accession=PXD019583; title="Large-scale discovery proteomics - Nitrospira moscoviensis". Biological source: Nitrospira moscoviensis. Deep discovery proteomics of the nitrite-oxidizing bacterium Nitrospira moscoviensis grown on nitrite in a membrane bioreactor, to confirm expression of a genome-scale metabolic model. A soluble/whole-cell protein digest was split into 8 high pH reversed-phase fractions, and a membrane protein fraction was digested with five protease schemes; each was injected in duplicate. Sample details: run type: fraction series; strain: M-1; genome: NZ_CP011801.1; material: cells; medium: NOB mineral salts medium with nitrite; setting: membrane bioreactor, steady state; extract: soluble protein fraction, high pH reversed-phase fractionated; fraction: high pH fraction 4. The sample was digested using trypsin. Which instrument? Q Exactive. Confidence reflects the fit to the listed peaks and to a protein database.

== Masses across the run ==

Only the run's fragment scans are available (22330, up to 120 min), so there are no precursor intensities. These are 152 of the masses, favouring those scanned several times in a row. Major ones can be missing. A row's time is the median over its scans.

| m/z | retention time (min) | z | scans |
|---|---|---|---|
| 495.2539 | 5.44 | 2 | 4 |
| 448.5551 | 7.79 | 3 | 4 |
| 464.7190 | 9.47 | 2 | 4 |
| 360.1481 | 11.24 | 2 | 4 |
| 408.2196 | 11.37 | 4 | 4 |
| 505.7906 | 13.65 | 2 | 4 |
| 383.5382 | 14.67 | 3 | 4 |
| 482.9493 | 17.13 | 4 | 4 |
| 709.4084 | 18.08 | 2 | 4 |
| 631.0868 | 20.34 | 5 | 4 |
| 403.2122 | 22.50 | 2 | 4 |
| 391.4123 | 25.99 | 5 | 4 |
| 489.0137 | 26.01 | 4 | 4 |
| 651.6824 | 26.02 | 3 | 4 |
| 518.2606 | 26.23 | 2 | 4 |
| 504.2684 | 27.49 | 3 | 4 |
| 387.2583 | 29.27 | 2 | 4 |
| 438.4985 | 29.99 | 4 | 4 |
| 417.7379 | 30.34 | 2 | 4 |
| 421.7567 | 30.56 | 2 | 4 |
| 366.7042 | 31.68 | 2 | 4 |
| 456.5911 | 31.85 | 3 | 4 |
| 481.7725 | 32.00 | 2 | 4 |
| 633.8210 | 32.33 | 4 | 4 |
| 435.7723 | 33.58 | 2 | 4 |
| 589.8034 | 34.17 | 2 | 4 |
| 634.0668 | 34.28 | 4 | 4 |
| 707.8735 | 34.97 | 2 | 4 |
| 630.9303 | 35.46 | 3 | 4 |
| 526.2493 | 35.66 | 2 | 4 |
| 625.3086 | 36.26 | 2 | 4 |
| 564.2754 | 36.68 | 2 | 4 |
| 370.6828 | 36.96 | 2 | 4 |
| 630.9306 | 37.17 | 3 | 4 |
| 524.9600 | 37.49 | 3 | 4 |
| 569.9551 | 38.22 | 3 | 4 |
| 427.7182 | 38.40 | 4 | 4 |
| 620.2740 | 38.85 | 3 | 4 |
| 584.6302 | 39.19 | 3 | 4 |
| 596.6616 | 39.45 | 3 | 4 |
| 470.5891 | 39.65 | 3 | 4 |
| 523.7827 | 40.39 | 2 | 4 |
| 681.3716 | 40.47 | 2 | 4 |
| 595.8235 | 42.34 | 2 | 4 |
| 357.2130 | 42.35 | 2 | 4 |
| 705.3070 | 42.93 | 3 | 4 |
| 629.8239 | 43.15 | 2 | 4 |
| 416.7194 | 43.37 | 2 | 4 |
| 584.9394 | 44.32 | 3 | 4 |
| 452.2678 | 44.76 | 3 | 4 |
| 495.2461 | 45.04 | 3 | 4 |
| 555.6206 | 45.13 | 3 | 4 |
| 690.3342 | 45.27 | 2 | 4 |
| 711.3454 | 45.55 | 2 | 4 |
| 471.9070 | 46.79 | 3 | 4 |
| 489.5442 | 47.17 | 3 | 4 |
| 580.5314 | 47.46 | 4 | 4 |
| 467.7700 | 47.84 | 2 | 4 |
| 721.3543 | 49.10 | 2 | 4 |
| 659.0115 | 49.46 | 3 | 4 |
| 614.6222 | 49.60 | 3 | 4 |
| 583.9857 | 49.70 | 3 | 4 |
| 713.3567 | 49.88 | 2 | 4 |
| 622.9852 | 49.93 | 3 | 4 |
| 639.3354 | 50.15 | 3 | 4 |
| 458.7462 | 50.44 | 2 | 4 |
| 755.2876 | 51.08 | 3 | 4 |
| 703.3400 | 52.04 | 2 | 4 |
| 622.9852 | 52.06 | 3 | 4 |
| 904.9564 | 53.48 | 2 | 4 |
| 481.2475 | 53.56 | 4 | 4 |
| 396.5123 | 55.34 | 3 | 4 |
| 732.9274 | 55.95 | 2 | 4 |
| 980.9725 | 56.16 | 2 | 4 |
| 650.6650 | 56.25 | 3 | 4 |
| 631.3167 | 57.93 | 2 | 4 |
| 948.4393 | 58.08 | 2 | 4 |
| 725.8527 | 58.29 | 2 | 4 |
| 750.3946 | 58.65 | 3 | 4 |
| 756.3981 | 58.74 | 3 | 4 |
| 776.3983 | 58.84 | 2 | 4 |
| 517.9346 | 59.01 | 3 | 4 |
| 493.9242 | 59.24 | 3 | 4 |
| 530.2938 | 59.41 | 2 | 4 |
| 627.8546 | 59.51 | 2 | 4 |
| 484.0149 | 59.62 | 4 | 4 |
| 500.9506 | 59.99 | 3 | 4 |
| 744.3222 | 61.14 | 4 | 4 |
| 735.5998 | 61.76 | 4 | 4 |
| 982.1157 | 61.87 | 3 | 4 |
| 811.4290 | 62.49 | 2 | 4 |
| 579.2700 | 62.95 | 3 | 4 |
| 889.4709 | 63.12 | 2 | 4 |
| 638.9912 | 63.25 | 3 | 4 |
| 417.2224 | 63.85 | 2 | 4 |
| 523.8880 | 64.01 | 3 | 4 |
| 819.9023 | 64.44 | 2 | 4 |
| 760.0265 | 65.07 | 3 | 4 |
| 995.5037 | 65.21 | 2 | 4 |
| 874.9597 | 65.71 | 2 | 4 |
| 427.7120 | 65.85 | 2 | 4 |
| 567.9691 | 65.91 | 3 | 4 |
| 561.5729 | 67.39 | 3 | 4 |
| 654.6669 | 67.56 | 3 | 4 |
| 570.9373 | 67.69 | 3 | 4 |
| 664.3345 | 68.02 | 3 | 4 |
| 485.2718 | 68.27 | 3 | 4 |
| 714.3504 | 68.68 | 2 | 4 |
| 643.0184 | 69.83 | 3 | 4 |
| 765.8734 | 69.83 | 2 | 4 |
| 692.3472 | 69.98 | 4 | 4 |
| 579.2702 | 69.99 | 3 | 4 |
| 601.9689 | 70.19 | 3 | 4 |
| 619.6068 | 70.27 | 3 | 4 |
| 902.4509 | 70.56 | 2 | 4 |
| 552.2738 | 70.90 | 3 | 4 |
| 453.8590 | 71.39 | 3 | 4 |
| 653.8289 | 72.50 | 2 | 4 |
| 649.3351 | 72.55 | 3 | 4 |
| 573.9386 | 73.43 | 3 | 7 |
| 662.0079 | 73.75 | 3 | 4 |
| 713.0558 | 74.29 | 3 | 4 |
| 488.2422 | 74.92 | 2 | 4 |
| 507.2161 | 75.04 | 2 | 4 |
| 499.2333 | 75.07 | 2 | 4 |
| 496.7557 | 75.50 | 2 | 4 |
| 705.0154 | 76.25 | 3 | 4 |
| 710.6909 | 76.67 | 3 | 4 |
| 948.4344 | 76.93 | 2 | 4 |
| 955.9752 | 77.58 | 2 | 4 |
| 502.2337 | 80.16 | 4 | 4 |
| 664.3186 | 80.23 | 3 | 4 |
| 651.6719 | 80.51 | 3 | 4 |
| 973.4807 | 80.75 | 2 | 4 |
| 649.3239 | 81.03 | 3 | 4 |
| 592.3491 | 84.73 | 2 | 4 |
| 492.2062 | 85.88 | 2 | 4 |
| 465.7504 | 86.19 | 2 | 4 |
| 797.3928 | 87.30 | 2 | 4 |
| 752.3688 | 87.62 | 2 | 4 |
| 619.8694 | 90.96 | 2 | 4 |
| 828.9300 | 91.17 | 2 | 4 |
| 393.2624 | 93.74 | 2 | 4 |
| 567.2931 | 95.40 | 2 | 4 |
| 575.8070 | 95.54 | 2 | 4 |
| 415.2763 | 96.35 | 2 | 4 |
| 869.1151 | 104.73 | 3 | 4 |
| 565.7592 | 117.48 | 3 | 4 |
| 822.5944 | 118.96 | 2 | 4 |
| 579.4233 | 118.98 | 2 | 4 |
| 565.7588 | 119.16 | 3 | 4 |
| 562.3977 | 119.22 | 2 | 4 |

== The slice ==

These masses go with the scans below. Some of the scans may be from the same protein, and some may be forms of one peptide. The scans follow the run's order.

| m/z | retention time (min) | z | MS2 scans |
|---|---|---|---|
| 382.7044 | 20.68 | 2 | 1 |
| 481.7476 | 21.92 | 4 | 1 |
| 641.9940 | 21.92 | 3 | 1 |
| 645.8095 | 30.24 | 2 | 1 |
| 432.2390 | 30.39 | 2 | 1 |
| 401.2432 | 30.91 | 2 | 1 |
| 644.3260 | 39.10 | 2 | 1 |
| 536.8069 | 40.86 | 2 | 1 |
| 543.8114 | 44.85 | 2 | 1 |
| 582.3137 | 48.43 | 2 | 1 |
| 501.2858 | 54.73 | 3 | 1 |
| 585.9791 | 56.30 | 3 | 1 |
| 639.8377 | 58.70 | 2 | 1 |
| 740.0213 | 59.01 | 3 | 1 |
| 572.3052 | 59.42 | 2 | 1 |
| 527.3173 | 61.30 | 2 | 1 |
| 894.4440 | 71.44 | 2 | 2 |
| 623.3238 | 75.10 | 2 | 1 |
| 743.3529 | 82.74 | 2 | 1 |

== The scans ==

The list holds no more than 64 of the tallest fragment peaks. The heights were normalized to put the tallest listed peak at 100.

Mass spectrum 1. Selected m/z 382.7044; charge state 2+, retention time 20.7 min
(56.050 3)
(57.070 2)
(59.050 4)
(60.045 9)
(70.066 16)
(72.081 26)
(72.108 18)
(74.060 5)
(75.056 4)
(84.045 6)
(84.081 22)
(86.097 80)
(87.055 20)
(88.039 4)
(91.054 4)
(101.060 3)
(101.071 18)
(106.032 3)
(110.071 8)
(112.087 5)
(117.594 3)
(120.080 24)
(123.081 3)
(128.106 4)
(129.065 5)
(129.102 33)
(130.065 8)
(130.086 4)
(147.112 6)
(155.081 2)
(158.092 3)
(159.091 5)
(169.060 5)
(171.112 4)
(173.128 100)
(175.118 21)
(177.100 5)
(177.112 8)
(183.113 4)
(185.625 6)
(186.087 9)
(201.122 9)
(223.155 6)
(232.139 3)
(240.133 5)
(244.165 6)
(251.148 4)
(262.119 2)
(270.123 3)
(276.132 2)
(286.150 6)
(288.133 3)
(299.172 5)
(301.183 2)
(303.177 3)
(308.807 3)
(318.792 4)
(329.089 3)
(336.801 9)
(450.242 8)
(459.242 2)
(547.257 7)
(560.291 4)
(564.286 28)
Peak labels: none made
Top hit: unidentified

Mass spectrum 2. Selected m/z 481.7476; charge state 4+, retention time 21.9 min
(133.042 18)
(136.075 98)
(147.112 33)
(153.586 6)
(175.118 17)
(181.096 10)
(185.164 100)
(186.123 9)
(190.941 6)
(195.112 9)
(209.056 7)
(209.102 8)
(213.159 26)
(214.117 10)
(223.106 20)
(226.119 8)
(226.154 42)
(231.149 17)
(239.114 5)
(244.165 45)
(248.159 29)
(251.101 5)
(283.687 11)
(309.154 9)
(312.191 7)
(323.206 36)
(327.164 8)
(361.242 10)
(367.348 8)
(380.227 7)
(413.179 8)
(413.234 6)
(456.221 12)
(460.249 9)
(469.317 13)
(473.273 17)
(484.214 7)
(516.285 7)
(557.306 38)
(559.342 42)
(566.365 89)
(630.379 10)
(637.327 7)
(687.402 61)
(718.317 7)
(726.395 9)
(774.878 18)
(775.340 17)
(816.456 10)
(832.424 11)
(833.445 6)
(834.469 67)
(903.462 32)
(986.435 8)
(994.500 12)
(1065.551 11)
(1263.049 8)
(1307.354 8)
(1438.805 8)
Peak labels: 147.112 = y1; 244.165 = y2; 469.317 = y4; 566.365 = y5; 283.687 = y5 2+; 726.395 = y6; 994.500 = y9; 1065.551 = y10; 637.327 = y12 2+; 774.878 = y15 2+; 213.159 = b2; 226.154 = y2-H2O; 185.164 = a2; 195.112 = int(PP); 209.102 = int(HA); 223.106 = int(YS-CO); 226.119 = int(AGP); 239.114 = int(TH); 251.101 = int(YS); 323.206 = int(PPK); 413.179 = int(SSTH); 133.042 = imm(C(cam)); 136.075 = imm(Y)
Top hit: VLYSSTHAAGPNC[Carbamidomethyl]PPKPK (prob. 0.99)
Apparently also in the isolation window: KFGAPTITK (2+, m/z 481.79): 248.159 = y2; 361.242 = y3; 559.342 = y5; 630.379 = y6; 687.402 = y7; 816.456 = b8; 834.469 = y8

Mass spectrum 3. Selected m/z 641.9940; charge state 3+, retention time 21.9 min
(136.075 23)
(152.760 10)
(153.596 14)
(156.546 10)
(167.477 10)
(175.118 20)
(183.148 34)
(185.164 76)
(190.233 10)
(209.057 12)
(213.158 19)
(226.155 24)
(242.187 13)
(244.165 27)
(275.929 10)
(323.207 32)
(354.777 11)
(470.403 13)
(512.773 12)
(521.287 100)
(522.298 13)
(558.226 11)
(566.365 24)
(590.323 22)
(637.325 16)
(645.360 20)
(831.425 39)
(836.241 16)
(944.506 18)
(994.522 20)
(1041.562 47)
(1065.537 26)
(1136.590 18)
The same neutral mass as scan 2, in a different charge state and at about the same time. The peaks in common include scan 2's b2, y2, y5, y9, y10 and y12 2+.
Peak labels: 244.165 = y2; 566.365 = y5; 994.522 = y9; 1065.537 = y10; 1136.590 = y11; 637.325 = y12 2+; 213.158 = b2; 226.155 = y2-H2O; 185.164 = a2; 323.207 = int(PPK); 136.075 = imm(Y)
Top hit: VLYSSTHAAGPNC[Carbamidomethyl]PPKPK (prob. 0.90)

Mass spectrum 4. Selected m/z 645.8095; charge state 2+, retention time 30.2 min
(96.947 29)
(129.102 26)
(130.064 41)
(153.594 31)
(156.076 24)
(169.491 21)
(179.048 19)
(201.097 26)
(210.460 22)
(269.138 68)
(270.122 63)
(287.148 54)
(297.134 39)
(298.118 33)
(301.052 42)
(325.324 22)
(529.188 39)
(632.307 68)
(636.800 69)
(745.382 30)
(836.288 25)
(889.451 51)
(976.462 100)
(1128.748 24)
Peak labels: 632.307 = y6; 745.382 = y7; 889.451 = y9; 976.462 = y10; 297.134 = b2-H2O; 298.118 = b2-NH3; 287.148 = a2; 636.800 = p-H2O 2+
Top hit: QWSGSLSQNAGR (prob. 0.90)

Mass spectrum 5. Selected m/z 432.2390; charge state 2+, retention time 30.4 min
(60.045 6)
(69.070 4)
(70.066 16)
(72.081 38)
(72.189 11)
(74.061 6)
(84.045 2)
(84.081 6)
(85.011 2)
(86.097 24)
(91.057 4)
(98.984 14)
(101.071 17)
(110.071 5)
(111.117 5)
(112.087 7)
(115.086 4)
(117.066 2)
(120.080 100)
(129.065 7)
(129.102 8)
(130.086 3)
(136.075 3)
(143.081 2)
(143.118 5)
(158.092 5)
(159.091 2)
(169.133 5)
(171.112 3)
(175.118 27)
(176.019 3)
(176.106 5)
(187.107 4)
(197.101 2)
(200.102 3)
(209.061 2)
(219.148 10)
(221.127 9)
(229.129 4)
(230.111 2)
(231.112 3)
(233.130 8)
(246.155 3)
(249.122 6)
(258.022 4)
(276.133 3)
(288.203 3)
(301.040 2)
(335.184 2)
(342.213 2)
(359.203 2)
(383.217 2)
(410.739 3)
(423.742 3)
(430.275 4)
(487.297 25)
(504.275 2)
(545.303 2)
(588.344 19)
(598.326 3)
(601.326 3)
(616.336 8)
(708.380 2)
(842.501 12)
Peak labels: 175.118 = y1; 246.155 = y2; 430.275 = y4; 487.297 = y5; 588.344 = y6; 129.065 = b2; 276.133 = b3; 158.092 = y1-NH3; 229.129 = y2-NH3; 342.213 = y3-NH3; 359.203 = y7-H2O 2+; 101.071 = a2; 221.127 = int(FT-CO); 230.111 = int(TGA); 231.112 = int(FT-H2O); 249.122 = int(FT); 74.061 = imm(T); 86.097 = imm(L/I); 112.087 = imm(R-NH3); 120.080 = imm(F)
Top hit: GAFTGAIAR (prob. 0.50); GAFTGALAR (prob. 0.50)

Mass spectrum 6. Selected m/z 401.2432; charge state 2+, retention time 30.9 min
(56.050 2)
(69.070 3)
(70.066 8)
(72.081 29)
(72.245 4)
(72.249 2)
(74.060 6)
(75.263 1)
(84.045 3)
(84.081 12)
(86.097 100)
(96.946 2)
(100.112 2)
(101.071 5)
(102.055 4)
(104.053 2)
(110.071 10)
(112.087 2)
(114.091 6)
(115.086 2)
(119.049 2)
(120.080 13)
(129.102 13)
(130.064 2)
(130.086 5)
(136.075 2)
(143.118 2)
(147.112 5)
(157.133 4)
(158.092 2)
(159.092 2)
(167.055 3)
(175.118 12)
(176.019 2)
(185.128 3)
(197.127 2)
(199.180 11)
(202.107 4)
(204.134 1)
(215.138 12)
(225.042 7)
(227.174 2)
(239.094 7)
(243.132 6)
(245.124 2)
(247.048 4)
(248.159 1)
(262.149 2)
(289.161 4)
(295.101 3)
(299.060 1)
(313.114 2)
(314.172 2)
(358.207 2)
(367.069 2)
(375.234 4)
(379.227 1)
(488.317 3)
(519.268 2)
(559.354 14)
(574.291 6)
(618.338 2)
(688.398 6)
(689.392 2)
Peak labels: 175.118 = y1; 262.149 = y2; 375.234 = y3; 488.317 = y4; 559.354 = y5; 688.398 = y6; 243.132 = b2; 314.172 = b3; 158.092 = y1-NH3; 245.124 = y2-NH3; 358.207 = y3-NH3; 215.138 = a2; 157.133 = int(AL-CO); 185.128 = int(AL); 199.180 = int(LL-CO); 227.174 = int(LL); 84.045 = imm(E-H2O); 86.097 = imm(L/I); 102.055 = imm(E); 112.087 = imm(R-NH3)
Top hit: IEALLSR (prob. 0.85); LEALISR (prob. 0.15)

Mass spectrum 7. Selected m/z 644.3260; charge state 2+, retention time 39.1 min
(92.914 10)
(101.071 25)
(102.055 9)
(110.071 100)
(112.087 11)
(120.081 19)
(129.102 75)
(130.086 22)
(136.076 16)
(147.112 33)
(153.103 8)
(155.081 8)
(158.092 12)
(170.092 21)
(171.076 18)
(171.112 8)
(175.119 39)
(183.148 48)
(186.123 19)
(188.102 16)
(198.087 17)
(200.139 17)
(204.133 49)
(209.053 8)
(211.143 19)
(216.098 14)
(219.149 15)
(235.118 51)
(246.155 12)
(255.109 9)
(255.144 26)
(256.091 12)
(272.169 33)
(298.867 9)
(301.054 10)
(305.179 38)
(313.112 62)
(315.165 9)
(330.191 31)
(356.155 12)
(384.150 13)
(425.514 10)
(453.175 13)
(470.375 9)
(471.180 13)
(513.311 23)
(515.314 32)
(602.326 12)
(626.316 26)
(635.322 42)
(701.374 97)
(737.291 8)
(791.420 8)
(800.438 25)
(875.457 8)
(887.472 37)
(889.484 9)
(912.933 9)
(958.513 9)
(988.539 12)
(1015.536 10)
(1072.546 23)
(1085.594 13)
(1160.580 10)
Peak labels: 175.119 = y1; 272.169 = y2; 513.311 = y5; 701.374 = y7; 800.438 = y8; 887.472 = y9; 958.513 = y10; 1015.536 = y11; 1072.546 = y12; 216.098 = b2; 158.092 = y1-NH3; 255.144 = y2-NH3; 198.087 = b2-H2O; 255.109 = b3-H2O; 256.091 = b3-NH3; 313.112 = b4-NH3; 384.150 = b5-NH3; 471.180 = b6-NH3; 101.071 = a1; 188.102 = a2; 635.322 = p-H2O 2+; 315.165 = int(GASV); 112.087 = imm(R-NH3)
Top hit: QSGGASVGMGALPR (prob. 0.99)

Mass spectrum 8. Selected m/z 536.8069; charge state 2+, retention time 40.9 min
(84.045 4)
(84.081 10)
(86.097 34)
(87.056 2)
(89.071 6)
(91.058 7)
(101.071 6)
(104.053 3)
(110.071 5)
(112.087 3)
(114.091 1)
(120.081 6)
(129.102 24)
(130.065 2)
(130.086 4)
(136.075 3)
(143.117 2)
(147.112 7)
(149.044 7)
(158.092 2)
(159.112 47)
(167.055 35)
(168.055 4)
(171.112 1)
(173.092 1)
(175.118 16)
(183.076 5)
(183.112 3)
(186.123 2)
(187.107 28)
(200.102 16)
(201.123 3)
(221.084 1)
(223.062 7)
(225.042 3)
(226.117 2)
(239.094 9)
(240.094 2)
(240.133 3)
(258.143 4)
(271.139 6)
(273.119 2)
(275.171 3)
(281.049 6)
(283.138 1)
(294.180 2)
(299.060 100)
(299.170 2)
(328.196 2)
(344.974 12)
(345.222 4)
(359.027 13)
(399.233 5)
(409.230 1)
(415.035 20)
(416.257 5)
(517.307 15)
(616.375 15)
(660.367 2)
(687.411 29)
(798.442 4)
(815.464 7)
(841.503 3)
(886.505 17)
Peak labels: 175.118 = y1; 345.222 = y3; 416.257 = y4; 517.307 = y5; 616.375 = y6; 687.411 = y7; 815.464 = y8; 886.505 = y9; 187.107 = b2; 258.143 = b3; 158.092 = y1-NH3; 328.196 = y3-NH3; 399.233 = y4-NH3; 798.442 = y8-NH3; 240.133 = b3-H2O; 159.112 = a2; 271.139 = int(AQA); 299.170 = int(VAQ); 84.045 = imm(Q-NH3); 86.097 = imm(L/I); 101.071 = imm(Q); 112.087 = imm(R-NH3)
Top hit: SVAQAVTAGLR (prob. 0.99)

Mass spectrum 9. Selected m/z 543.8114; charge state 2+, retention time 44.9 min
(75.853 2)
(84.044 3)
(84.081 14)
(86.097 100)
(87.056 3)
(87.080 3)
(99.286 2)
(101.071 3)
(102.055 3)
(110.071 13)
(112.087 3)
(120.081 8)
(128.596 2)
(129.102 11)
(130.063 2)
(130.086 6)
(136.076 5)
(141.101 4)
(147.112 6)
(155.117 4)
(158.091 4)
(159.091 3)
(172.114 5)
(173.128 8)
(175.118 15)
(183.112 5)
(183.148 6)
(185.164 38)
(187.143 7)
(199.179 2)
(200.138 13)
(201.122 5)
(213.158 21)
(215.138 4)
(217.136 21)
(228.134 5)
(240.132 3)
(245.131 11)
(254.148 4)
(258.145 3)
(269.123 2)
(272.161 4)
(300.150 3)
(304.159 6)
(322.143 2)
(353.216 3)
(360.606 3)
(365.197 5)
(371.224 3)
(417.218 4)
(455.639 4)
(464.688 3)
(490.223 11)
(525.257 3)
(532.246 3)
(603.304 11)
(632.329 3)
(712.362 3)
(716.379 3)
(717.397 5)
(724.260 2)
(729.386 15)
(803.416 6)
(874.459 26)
Peak labels: 175.118 = y1; 304.159 = y2; 490.223 = y4; 603.304 = y5; 716.379 = y6; 803.416 = y7; 874.459 = y8; 213.158 = b2; 371.224 = b4; 158.091 = y1-NH3; 353.216 = b4-H2O; 185.164 = a2; 173.128 = int(SI-CO); 183.112 = int(SI-H2O); 201.122 = int(SI); 240.132 = int(VAS-H2O); 254.148 = int(ASI-H2O); 258.145 = int(VAS); 272.161 = int(ASI); 84.044 = imm(E-H2O); 86.097 = imm(L/I); 102.055 = imm(E); 112.087 = imm(R-NH3)
Top hit: IVASILGEER (prob. 0.99)

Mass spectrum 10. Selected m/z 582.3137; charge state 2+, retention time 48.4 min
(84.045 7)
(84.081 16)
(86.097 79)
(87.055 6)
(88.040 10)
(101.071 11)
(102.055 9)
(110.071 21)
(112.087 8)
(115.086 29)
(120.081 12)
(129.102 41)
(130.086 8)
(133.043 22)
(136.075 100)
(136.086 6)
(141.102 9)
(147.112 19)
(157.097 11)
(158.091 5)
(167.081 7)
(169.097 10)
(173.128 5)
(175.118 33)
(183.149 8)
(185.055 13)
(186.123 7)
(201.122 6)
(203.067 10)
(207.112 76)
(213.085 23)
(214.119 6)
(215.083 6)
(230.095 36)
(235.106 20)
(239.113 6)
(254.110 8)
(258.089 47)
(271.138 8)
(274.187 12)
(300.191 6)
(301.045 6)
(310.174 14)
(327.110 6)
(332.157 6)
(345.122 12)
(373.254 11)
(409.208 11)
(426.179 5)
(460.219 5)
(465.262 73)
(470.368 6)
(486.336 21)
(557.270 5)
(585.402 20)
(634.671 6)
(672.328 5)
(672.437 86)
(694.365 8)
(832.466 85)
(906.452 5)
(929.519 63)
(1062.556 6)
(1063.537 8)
Peak labels: 175.118 = y1; 274.187 = y2; 373.254 = y3; 486.336 = y4; 585.402 = y5; 672.437 = y6; 832.466 = y7; 929.519 = y8; 465.262 = y8 2+; 235.106 = b2; 332.157 = b3; 158.091 = y1-NH3; 207.112 = a2; 141.102 = int(AP-CO); 169.097 = int(AP); 230.095 = int(PC[Carbamidomethyl]-CO); 258.089 = int(PC[Carbamidomethyl]); 300.191 = int(SVL); 327.110 = int(PC[Carbamidomethyl]S-H2O); 345.122 = int(PC[Carbamidomethyl]S); 460.219 = int(C[Carbamidomethyl]SVL); 557.270 = int(PC[Carbamidomethyl]SVL); 86.097 = imm(L/I); 112.087 = imm(R-NH3); 133.043 = imm(C(cam)); 136.075 = imm(Y)
Top hit: YAPC[Carbamidomethyl]SVLVVR (prob. 0.99)

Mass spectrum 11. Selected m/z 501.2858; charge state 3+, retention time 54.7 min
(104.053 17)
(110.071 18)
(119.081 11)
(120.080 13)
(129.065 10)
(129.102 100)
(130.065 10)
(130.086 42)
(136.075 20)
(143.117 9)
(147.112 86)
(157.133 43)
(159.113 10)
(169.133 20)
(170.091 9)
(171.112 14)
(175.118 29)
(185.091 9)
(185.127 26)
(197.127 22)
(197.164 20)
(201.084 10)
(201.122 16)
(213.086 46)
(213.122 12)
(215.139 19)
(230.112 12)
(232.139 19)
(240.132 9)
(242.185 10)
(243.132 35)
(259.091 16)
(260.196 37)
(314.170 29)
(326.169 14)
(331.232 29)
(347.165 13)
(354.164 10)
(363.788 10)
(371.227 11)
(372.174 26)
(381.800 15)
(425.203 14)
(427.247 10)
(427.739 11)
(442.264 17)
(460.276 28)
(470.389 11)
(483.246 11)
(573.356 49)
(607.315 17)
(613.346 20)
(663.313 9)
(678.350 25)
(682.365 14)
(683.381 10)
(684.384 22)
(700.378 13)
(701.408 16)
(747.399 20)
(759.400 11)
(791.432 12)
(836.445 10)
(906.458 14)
Peak labels: 147.112 = y1; 260.196 = y2; 331.232 = y3; 460.276 = y4; 573.356 = y5; 701.408 = y6; 242.185 = b2; 371.227 = b3; 613.346 = b5; 700.378 = b6; 129.102 = y1-H2O; 130.086 = y1-NH3; 442.264 = y4-H2O; 684.384 = y6-NH3; 483.246 = b4-NH3; 682.365 = b6-H2O; 314.170 = int(LEA); 354.164 = int(IEE-H2O); 372.174 = int(IEE)
Top hit: KIEELSTQLEALK (prob. 0.99)

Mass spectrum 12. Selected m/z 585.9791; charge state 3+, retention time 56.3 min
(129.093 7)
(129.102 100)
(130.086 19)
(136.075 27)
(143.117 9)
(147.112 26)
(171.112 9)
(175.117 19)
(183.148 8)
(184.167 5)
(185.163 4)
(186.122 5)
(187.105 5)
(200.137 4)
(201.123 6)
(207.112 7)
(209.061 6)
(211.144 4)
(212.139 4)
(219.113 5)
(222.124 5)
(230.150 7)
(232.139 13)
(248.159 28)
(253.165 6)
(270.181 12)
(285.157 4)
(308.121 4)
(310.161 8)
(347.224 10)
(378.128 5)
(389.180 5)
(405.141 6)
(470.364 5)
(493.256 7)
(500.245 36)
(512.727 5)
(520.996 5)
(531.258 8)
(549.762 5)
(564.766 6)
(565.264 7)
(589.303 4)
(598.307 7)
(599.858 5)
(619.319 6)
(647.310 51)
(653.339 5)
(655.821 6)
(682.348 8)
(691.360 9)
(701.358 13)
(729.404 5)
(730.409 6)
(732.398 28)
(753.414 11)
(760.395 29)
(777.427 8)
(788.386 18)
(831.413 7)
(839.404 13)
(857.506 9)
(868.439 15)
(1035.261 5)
Peak labels: 147.112 = y1; 248.159 = y2; 347.224 = y3; 753.414 = y7; 868.439 = y8; 500.245 = b4; 647.310 = b5; 760.395 = b6; 655.821 = b11 2+; 129.102 = y1-H2O; 130.086 = y1-NH3; 230.150 = y2-H2O; 253.165 = b2-NH3; 493.256 = b8-H2O 2+; 619.319 = a5; 732.398 = a6; 308.121 = int(GYS); 378.128 = int(DDF); 136.075 = imm(Y)
Top hit: LRDDFIKDGYSVVTK (prob. 0.99)

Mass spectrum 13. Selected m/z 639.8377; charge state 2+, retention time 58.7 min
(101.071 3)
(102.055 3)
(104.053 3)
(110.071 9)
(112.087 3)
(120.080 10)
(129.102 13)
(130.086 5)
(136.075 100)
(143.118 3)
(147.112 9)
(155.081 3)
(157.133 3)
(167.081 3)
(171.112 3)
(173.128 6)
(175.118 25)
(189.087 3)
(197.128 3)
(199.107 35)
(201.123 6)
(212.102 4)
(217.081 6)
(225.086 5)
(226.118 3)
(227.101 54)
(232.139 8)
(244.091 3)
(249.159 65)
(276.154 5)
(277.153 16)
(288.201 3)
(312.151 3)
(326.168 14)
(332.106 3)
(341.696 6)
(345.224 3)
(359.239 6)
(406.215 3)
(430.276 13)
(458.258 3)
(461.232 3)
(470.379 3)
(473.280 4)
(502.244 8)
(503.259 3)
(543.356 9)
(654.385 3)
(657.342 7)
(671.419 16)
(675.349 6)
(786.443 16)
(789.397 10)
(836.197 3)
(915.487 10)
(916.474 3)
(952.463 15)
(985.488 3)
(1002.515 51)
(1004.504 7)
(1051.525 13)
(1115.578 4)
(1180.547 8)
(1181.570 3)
Peak labels: 175.118 = y1; 288.201 = y2; 359.239 = y3; 430.276 = y4; 543.356 = y5; 671.419 = y6; 786.443 = y7; 915.487 = y8; 1002.515 = y9; 277.153 = b2; 654.385 = y6-NH3; 985.488 = y9-NH3; 249.159 = a2; 173.128 = int(LS-CO); 189.087 = int(SE-CO); 201.123 = int(LS); 217.081 = int(SE); 244.091 = int(DQ); 332.106 = int(SED); 101.071 = imm(Q); 102.055 = imm(E); 112.087 = imm(R-NH3); 136.075 = imm(Y)
Top hit: YLSEDQLAALR (prob. 0.99)

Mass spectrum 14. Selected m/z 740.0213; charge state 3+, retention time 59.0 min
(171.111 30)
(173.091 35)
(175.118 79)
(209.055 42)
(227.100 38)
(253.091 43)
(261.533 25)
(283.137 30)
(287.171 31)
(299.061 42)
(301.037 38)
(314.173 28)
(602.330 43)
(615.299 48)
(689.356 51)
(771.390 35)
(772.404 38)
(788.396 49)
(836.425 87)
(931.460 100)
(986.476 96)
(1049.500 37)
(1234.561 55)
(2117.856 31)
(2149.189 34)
Peak labels: 175.118 = y1; 602.330 = y5; 689.356 = y6; 836.425 = y7; 615.299 = b5; 771.390 = b7; 1049.500 = b9; 1234.561 = b12
Top hit: RLTDEVGYDGGAFFSPDSKR at M+1 (prob. 0.90)

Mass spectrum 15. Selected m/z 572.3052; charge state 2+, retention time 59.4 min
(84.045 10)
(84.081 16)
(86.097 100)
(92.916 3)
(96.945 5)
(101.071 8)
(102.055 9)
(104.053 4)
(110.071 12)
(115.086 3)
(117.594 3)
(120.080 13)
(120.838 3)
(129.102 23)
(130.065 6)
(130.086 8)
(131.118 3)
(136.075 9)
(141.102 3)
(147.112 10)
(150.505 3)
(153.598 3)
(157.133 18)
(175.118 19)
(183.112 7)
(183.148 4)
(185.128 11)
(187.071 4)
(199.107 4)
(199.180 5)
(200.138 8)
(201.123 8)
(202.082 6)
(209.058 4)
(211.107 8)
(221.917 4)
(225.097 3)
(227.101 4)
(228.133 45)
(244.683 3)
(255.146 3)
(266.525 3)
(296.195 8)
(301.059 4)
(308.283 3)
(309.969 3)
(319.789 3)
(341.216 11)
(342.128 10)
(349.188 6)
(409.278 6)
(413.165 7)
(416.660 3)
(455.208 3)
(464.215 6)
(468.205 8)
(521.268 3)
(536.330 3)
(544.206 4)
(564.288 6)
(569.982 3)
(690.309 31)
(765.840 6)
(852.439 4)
Peak labels: 147.112 = y1; 349.188 = y3; 464.215 = y4; 690.309 = y6; 228.133 = b2; 341.216 = b3; 129.102 = y1-H2O; 130.086 = y1-NH3; 211.107 = b2-NH3; 200.138 = a2; 187.071 = int(DA); 199.107 = int(PE-CO); 227.101 = int(PE); 342.128 = int(PED); 413.165 = int(PEDA); 455.208 = int(LPED); 544.206 = int(PEDAM); 84.045 = imm(E-H2O); 84.081 = imm(K-NH3); 86.097 = imm(L/I); 102.055 = imm(E); 104.053 = imm(M)
Top hit: LNLLPEDAMK (prob. 0.99)

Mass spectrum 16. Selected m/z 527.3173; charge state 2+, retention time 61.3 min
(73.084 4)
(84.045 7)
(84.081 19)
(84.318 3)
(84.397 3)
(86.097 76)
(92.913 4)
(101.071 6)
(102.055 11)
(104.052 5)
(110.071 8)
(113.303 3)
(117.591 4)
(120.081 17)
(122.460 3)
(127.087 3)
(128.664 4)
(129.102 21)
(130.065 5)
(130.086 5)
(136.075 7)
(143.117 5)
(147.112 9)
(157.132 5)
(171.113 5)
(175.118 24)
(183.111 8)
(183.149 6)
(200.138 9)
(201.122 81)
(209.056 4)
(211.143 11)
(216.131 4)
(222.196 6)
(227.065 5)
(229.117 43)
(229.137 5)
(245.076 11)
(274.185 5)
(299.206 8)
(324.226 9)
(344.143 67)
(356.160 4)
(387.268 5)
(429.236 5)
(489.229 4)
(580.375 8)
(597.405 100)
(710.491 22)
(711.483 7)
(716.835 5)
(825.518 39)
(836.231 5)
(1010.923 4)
Peak labels: 175.118 = y1; 274.185 = y2; 387.268 = y3; 597.405 = y5; 299.206 = y5 2+; 710.491 = y6; 825.518 = y7; 229.117 = b2; 344.143 = b3; 580.375 = y5-NH3; 201.122 = a2; 183.149 = int(IP-CO); 211.143 = int(IP); 227.065 = int(ED-H2O); 245.076 = int(ED); 324.226 = int(IPL); 84.045 = imm(E-H2O); 86.097 = imm(L/I); 102.055 = imm(E)
Top hit: VEDIPLLVR (prob. 0.99)

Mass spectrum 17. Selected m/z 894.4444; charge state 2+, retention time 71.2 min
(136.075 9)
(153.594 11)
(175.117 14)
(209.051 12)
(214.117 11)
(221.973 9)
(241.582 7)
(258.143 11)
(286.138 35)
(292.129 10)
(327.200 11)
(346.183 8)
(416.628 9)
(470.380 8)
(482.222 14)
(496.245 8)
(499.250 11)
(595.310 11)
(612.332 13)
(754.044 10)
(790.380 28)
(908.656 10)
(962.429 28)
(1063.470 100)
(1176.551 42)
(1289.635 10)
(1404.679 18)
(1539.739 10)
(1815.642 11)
Peak labels: 175.117 = y1; 346.183 = y3; 790.380 = y7; 962.429 = y9; 1063.470 = y10; 1176.551 = y11; 1289.635 = y12; 286.138 = b3; 499.250 = b5; 612.332 = b6; 482.222 = b5-NH3; 595.310 = b6-NH3; 258.143 = a3; 214.117 = int(VN); 327.200 = int(IVN)
Top hit: DGIVNLITGDNQTTGNR (prob. 0.99)

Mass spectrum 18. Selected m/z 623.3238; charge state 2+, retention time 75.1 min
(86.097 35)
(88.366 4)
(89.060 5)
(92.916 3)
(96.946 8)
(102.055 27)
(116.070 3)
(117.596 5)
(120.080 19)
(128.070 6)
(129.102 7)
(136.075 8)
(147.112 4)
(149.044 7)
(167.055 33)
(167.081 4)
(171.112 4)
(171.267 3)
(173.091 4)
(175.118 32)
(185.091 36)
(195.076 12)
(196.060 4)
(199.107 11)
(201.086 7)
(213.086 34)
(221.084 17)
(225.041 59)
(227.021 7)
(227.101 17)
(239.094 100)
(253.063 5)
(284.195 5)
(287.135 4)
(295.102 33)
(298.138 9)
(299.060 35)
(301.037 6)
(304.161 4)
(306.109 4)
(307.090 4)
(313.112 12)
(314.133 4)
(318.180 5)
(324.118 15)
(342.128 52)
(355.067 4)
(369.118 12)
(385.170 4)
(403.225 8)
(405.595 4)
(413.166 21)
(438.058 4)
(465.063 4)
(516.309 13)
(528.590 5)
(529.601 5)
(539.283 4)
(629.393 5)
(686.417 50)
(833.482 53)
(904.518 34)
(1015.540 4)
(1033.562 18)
Peak labels: 175.118 = y1; 304.161 = y2; 403.225 = y3; 516.309 = y4; 629.393 = y5; 686.417 = y6; 833.482 = y7; 904.518 = y8; 1033.562 = y9; 213.086 = b2; 342.128 = b3; 413.166 = b4; 287.135 = y2-NH3; 1015.540 = y9-H2O; 195.076 = b2-H2O; 324.118 = b3-H2O; 185.091 = a2; 314.133 = a3; 385.170 = a4; 171.112 = int(GL); 173.091 = int(EA-CO); 199.107 = int(PE-CO); 201.086 = int(EA); 227.101 = int(PE); 284.195 = int(GLL); 298.138 = int(PEA); 318.180 = int(FGL); 86.097 = imm(L/I); 102.055 = imm(E); 120.080 = imm(F)
Top hit: DPEAFGLLVER (prob. 0.99)

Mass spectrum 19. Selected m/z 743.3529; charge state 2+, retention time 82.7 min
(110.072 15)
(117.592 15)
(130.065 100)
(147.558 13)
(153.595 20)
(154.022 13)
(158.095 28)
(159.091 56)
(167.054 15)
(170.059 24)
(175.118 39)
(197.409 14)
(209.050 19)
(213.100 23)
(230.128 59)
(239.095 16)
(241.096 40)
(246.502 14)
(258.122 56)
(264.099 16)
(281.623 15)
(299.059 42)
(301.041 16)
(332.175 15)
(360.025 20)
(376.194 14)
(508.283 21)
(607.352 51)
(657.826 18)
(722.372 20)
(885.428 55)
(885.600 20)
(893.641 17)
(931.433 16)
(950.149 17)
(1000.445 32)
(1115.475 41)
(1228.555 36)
Peak labels: 175.118 = y1; 508.283 = y4; 607.352 = y5; 722.372 = y6; 885.428 = y7; 258.122 = b2; 230.128 = a2; 159.091 = imm(W)
Top hit: WALDDYDVYAVR (prob. 0.90)

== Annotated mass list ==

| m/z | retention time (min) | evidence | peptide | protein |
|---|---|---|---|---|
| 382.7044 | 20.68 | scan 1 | unlabelled | - |
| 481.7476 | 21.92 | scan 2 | VLYSSTHAAGPNC[Carbamidomethyl]PPKPK | TolB protein (A0A0K2GJK9) |
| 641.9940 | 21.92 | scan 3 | VLYSSTHAAGPNC[Carbamidomethyl]PPKPK | TolB protein (A0A0K2GJK9) |
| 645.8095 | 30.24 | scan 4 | QWSGSLSQNAGR | Radical SAM superfamily protein (A0A0K2G7N6) |
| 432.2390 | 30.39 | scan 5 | GAFTGAIAR (I or L uncertain) | HyfR-type DNA-binding transcriptional activator (Modular protein) (A0A0K2G7B6) |
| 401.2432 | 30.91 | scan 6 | IEALLSR | Outer membrane lipoprotein BamD-like domain-containing protein (A0A0K2GDF4) |
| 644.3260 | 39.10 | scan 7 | QSGGASVGMGALPR | Glycosyl transferase, family 2 (A0A0K2GHC9) |
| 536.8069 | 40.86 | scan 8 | SVAQAVTAGLR | Glycosyl transferase, family 2 (A0A0K2GHC9) |
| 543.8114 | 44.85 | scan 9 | IVASILGEER | Radical SAM superfamily protein (A0A0K2G7N6) |
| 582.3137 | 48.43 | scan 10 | YAPC[Carbamidomethyl]SVLVVR | Putative Universal stress protein (A0A0K2GH07) |
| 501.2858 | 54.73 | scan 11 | KIEELSTQLEALK | Outer membrane lipoprotein BamD-like domain-containing protein (A0A0K2GDF4) |
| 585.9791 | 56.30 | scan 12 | LRDDFIKDGYSVVTK | Putative Universal stress protein (A0A0K2GH07) |
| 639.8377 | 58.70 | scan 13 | YLSEDQLAALR | Putative Universal stress protein (A0A0K2GH07) |
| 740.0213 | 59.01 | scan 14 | RLTDEVGYDGGAFFSPDSKR at M+1 | TolB protein (A0A0K2GJK9) |
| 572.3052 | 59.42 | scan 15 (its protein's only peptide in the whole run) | LNLLPEDAMK | DUF502 domain-containing protein (A0A0K2G7U6) (rests on one peptide) |
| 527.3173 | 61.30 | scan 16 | VEDIPLLVR | HyfR-type DNA-binding transcriptional activator (Modular protein) (A0A0K2G7B6) |
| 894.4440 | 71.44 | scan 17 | DGIVNLITGDNQTTGNR | OmpA-like domain-containing protein (A0A0K2G6X2) |
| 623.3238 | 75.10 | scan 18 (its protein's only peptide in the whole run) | DPEAFGLLVER | rpoE (rests on one peptide) |
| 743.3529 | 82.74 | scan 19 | WALDDYDVYAVR | TolB protein (A0A0K2GJK9) |

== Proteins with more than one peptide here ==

- Scans 2, 3, 14 and 19: 3 peptides of TolB protein (NITMOv2_4438, A0A0K2GJK9). These scans cover residues 131-148, 155-166 and 218-237 of its 376 residues.
- Scans 4 and 9: 2 peptides of Radical SAM superfamily protein (NITMOv2_0499, A0A0K2G7N6). These scans cover residues 398-407 and 480-491 of its 542 residues.
- Scans 5 and 16: 2 peptides of HyfR-type DNA-binding transcriptional activator (Modular protein) (NITMOv2_0435, A0A0K2G7B6). These scans cover residues 638-646 and 738-746 of its 869 residues.
- Scans 6 and 11: 2 peptides of Outer membrane lipoprotein BamD-like domain-containing protein (NITMOv2_2231, A0A0K2GDF4). These scans cover residues 182-188 and 214-226 of its 254 residues.
- Scans 7 and 8: 2 peptides of Glycosyl transferase, family 2 (NITMOv2_3872, A0A0K2GHC9). These scans cover residues 37-47 and 88-101 of its 426 residues.
- Scans 10, 12 and 13: 3 peptides of Putative Universal stress protein (NITMOv2_3861, A0A0K2GH07). These scans cover residues 203-213, 227-241 and 288-297 of its 299 residues.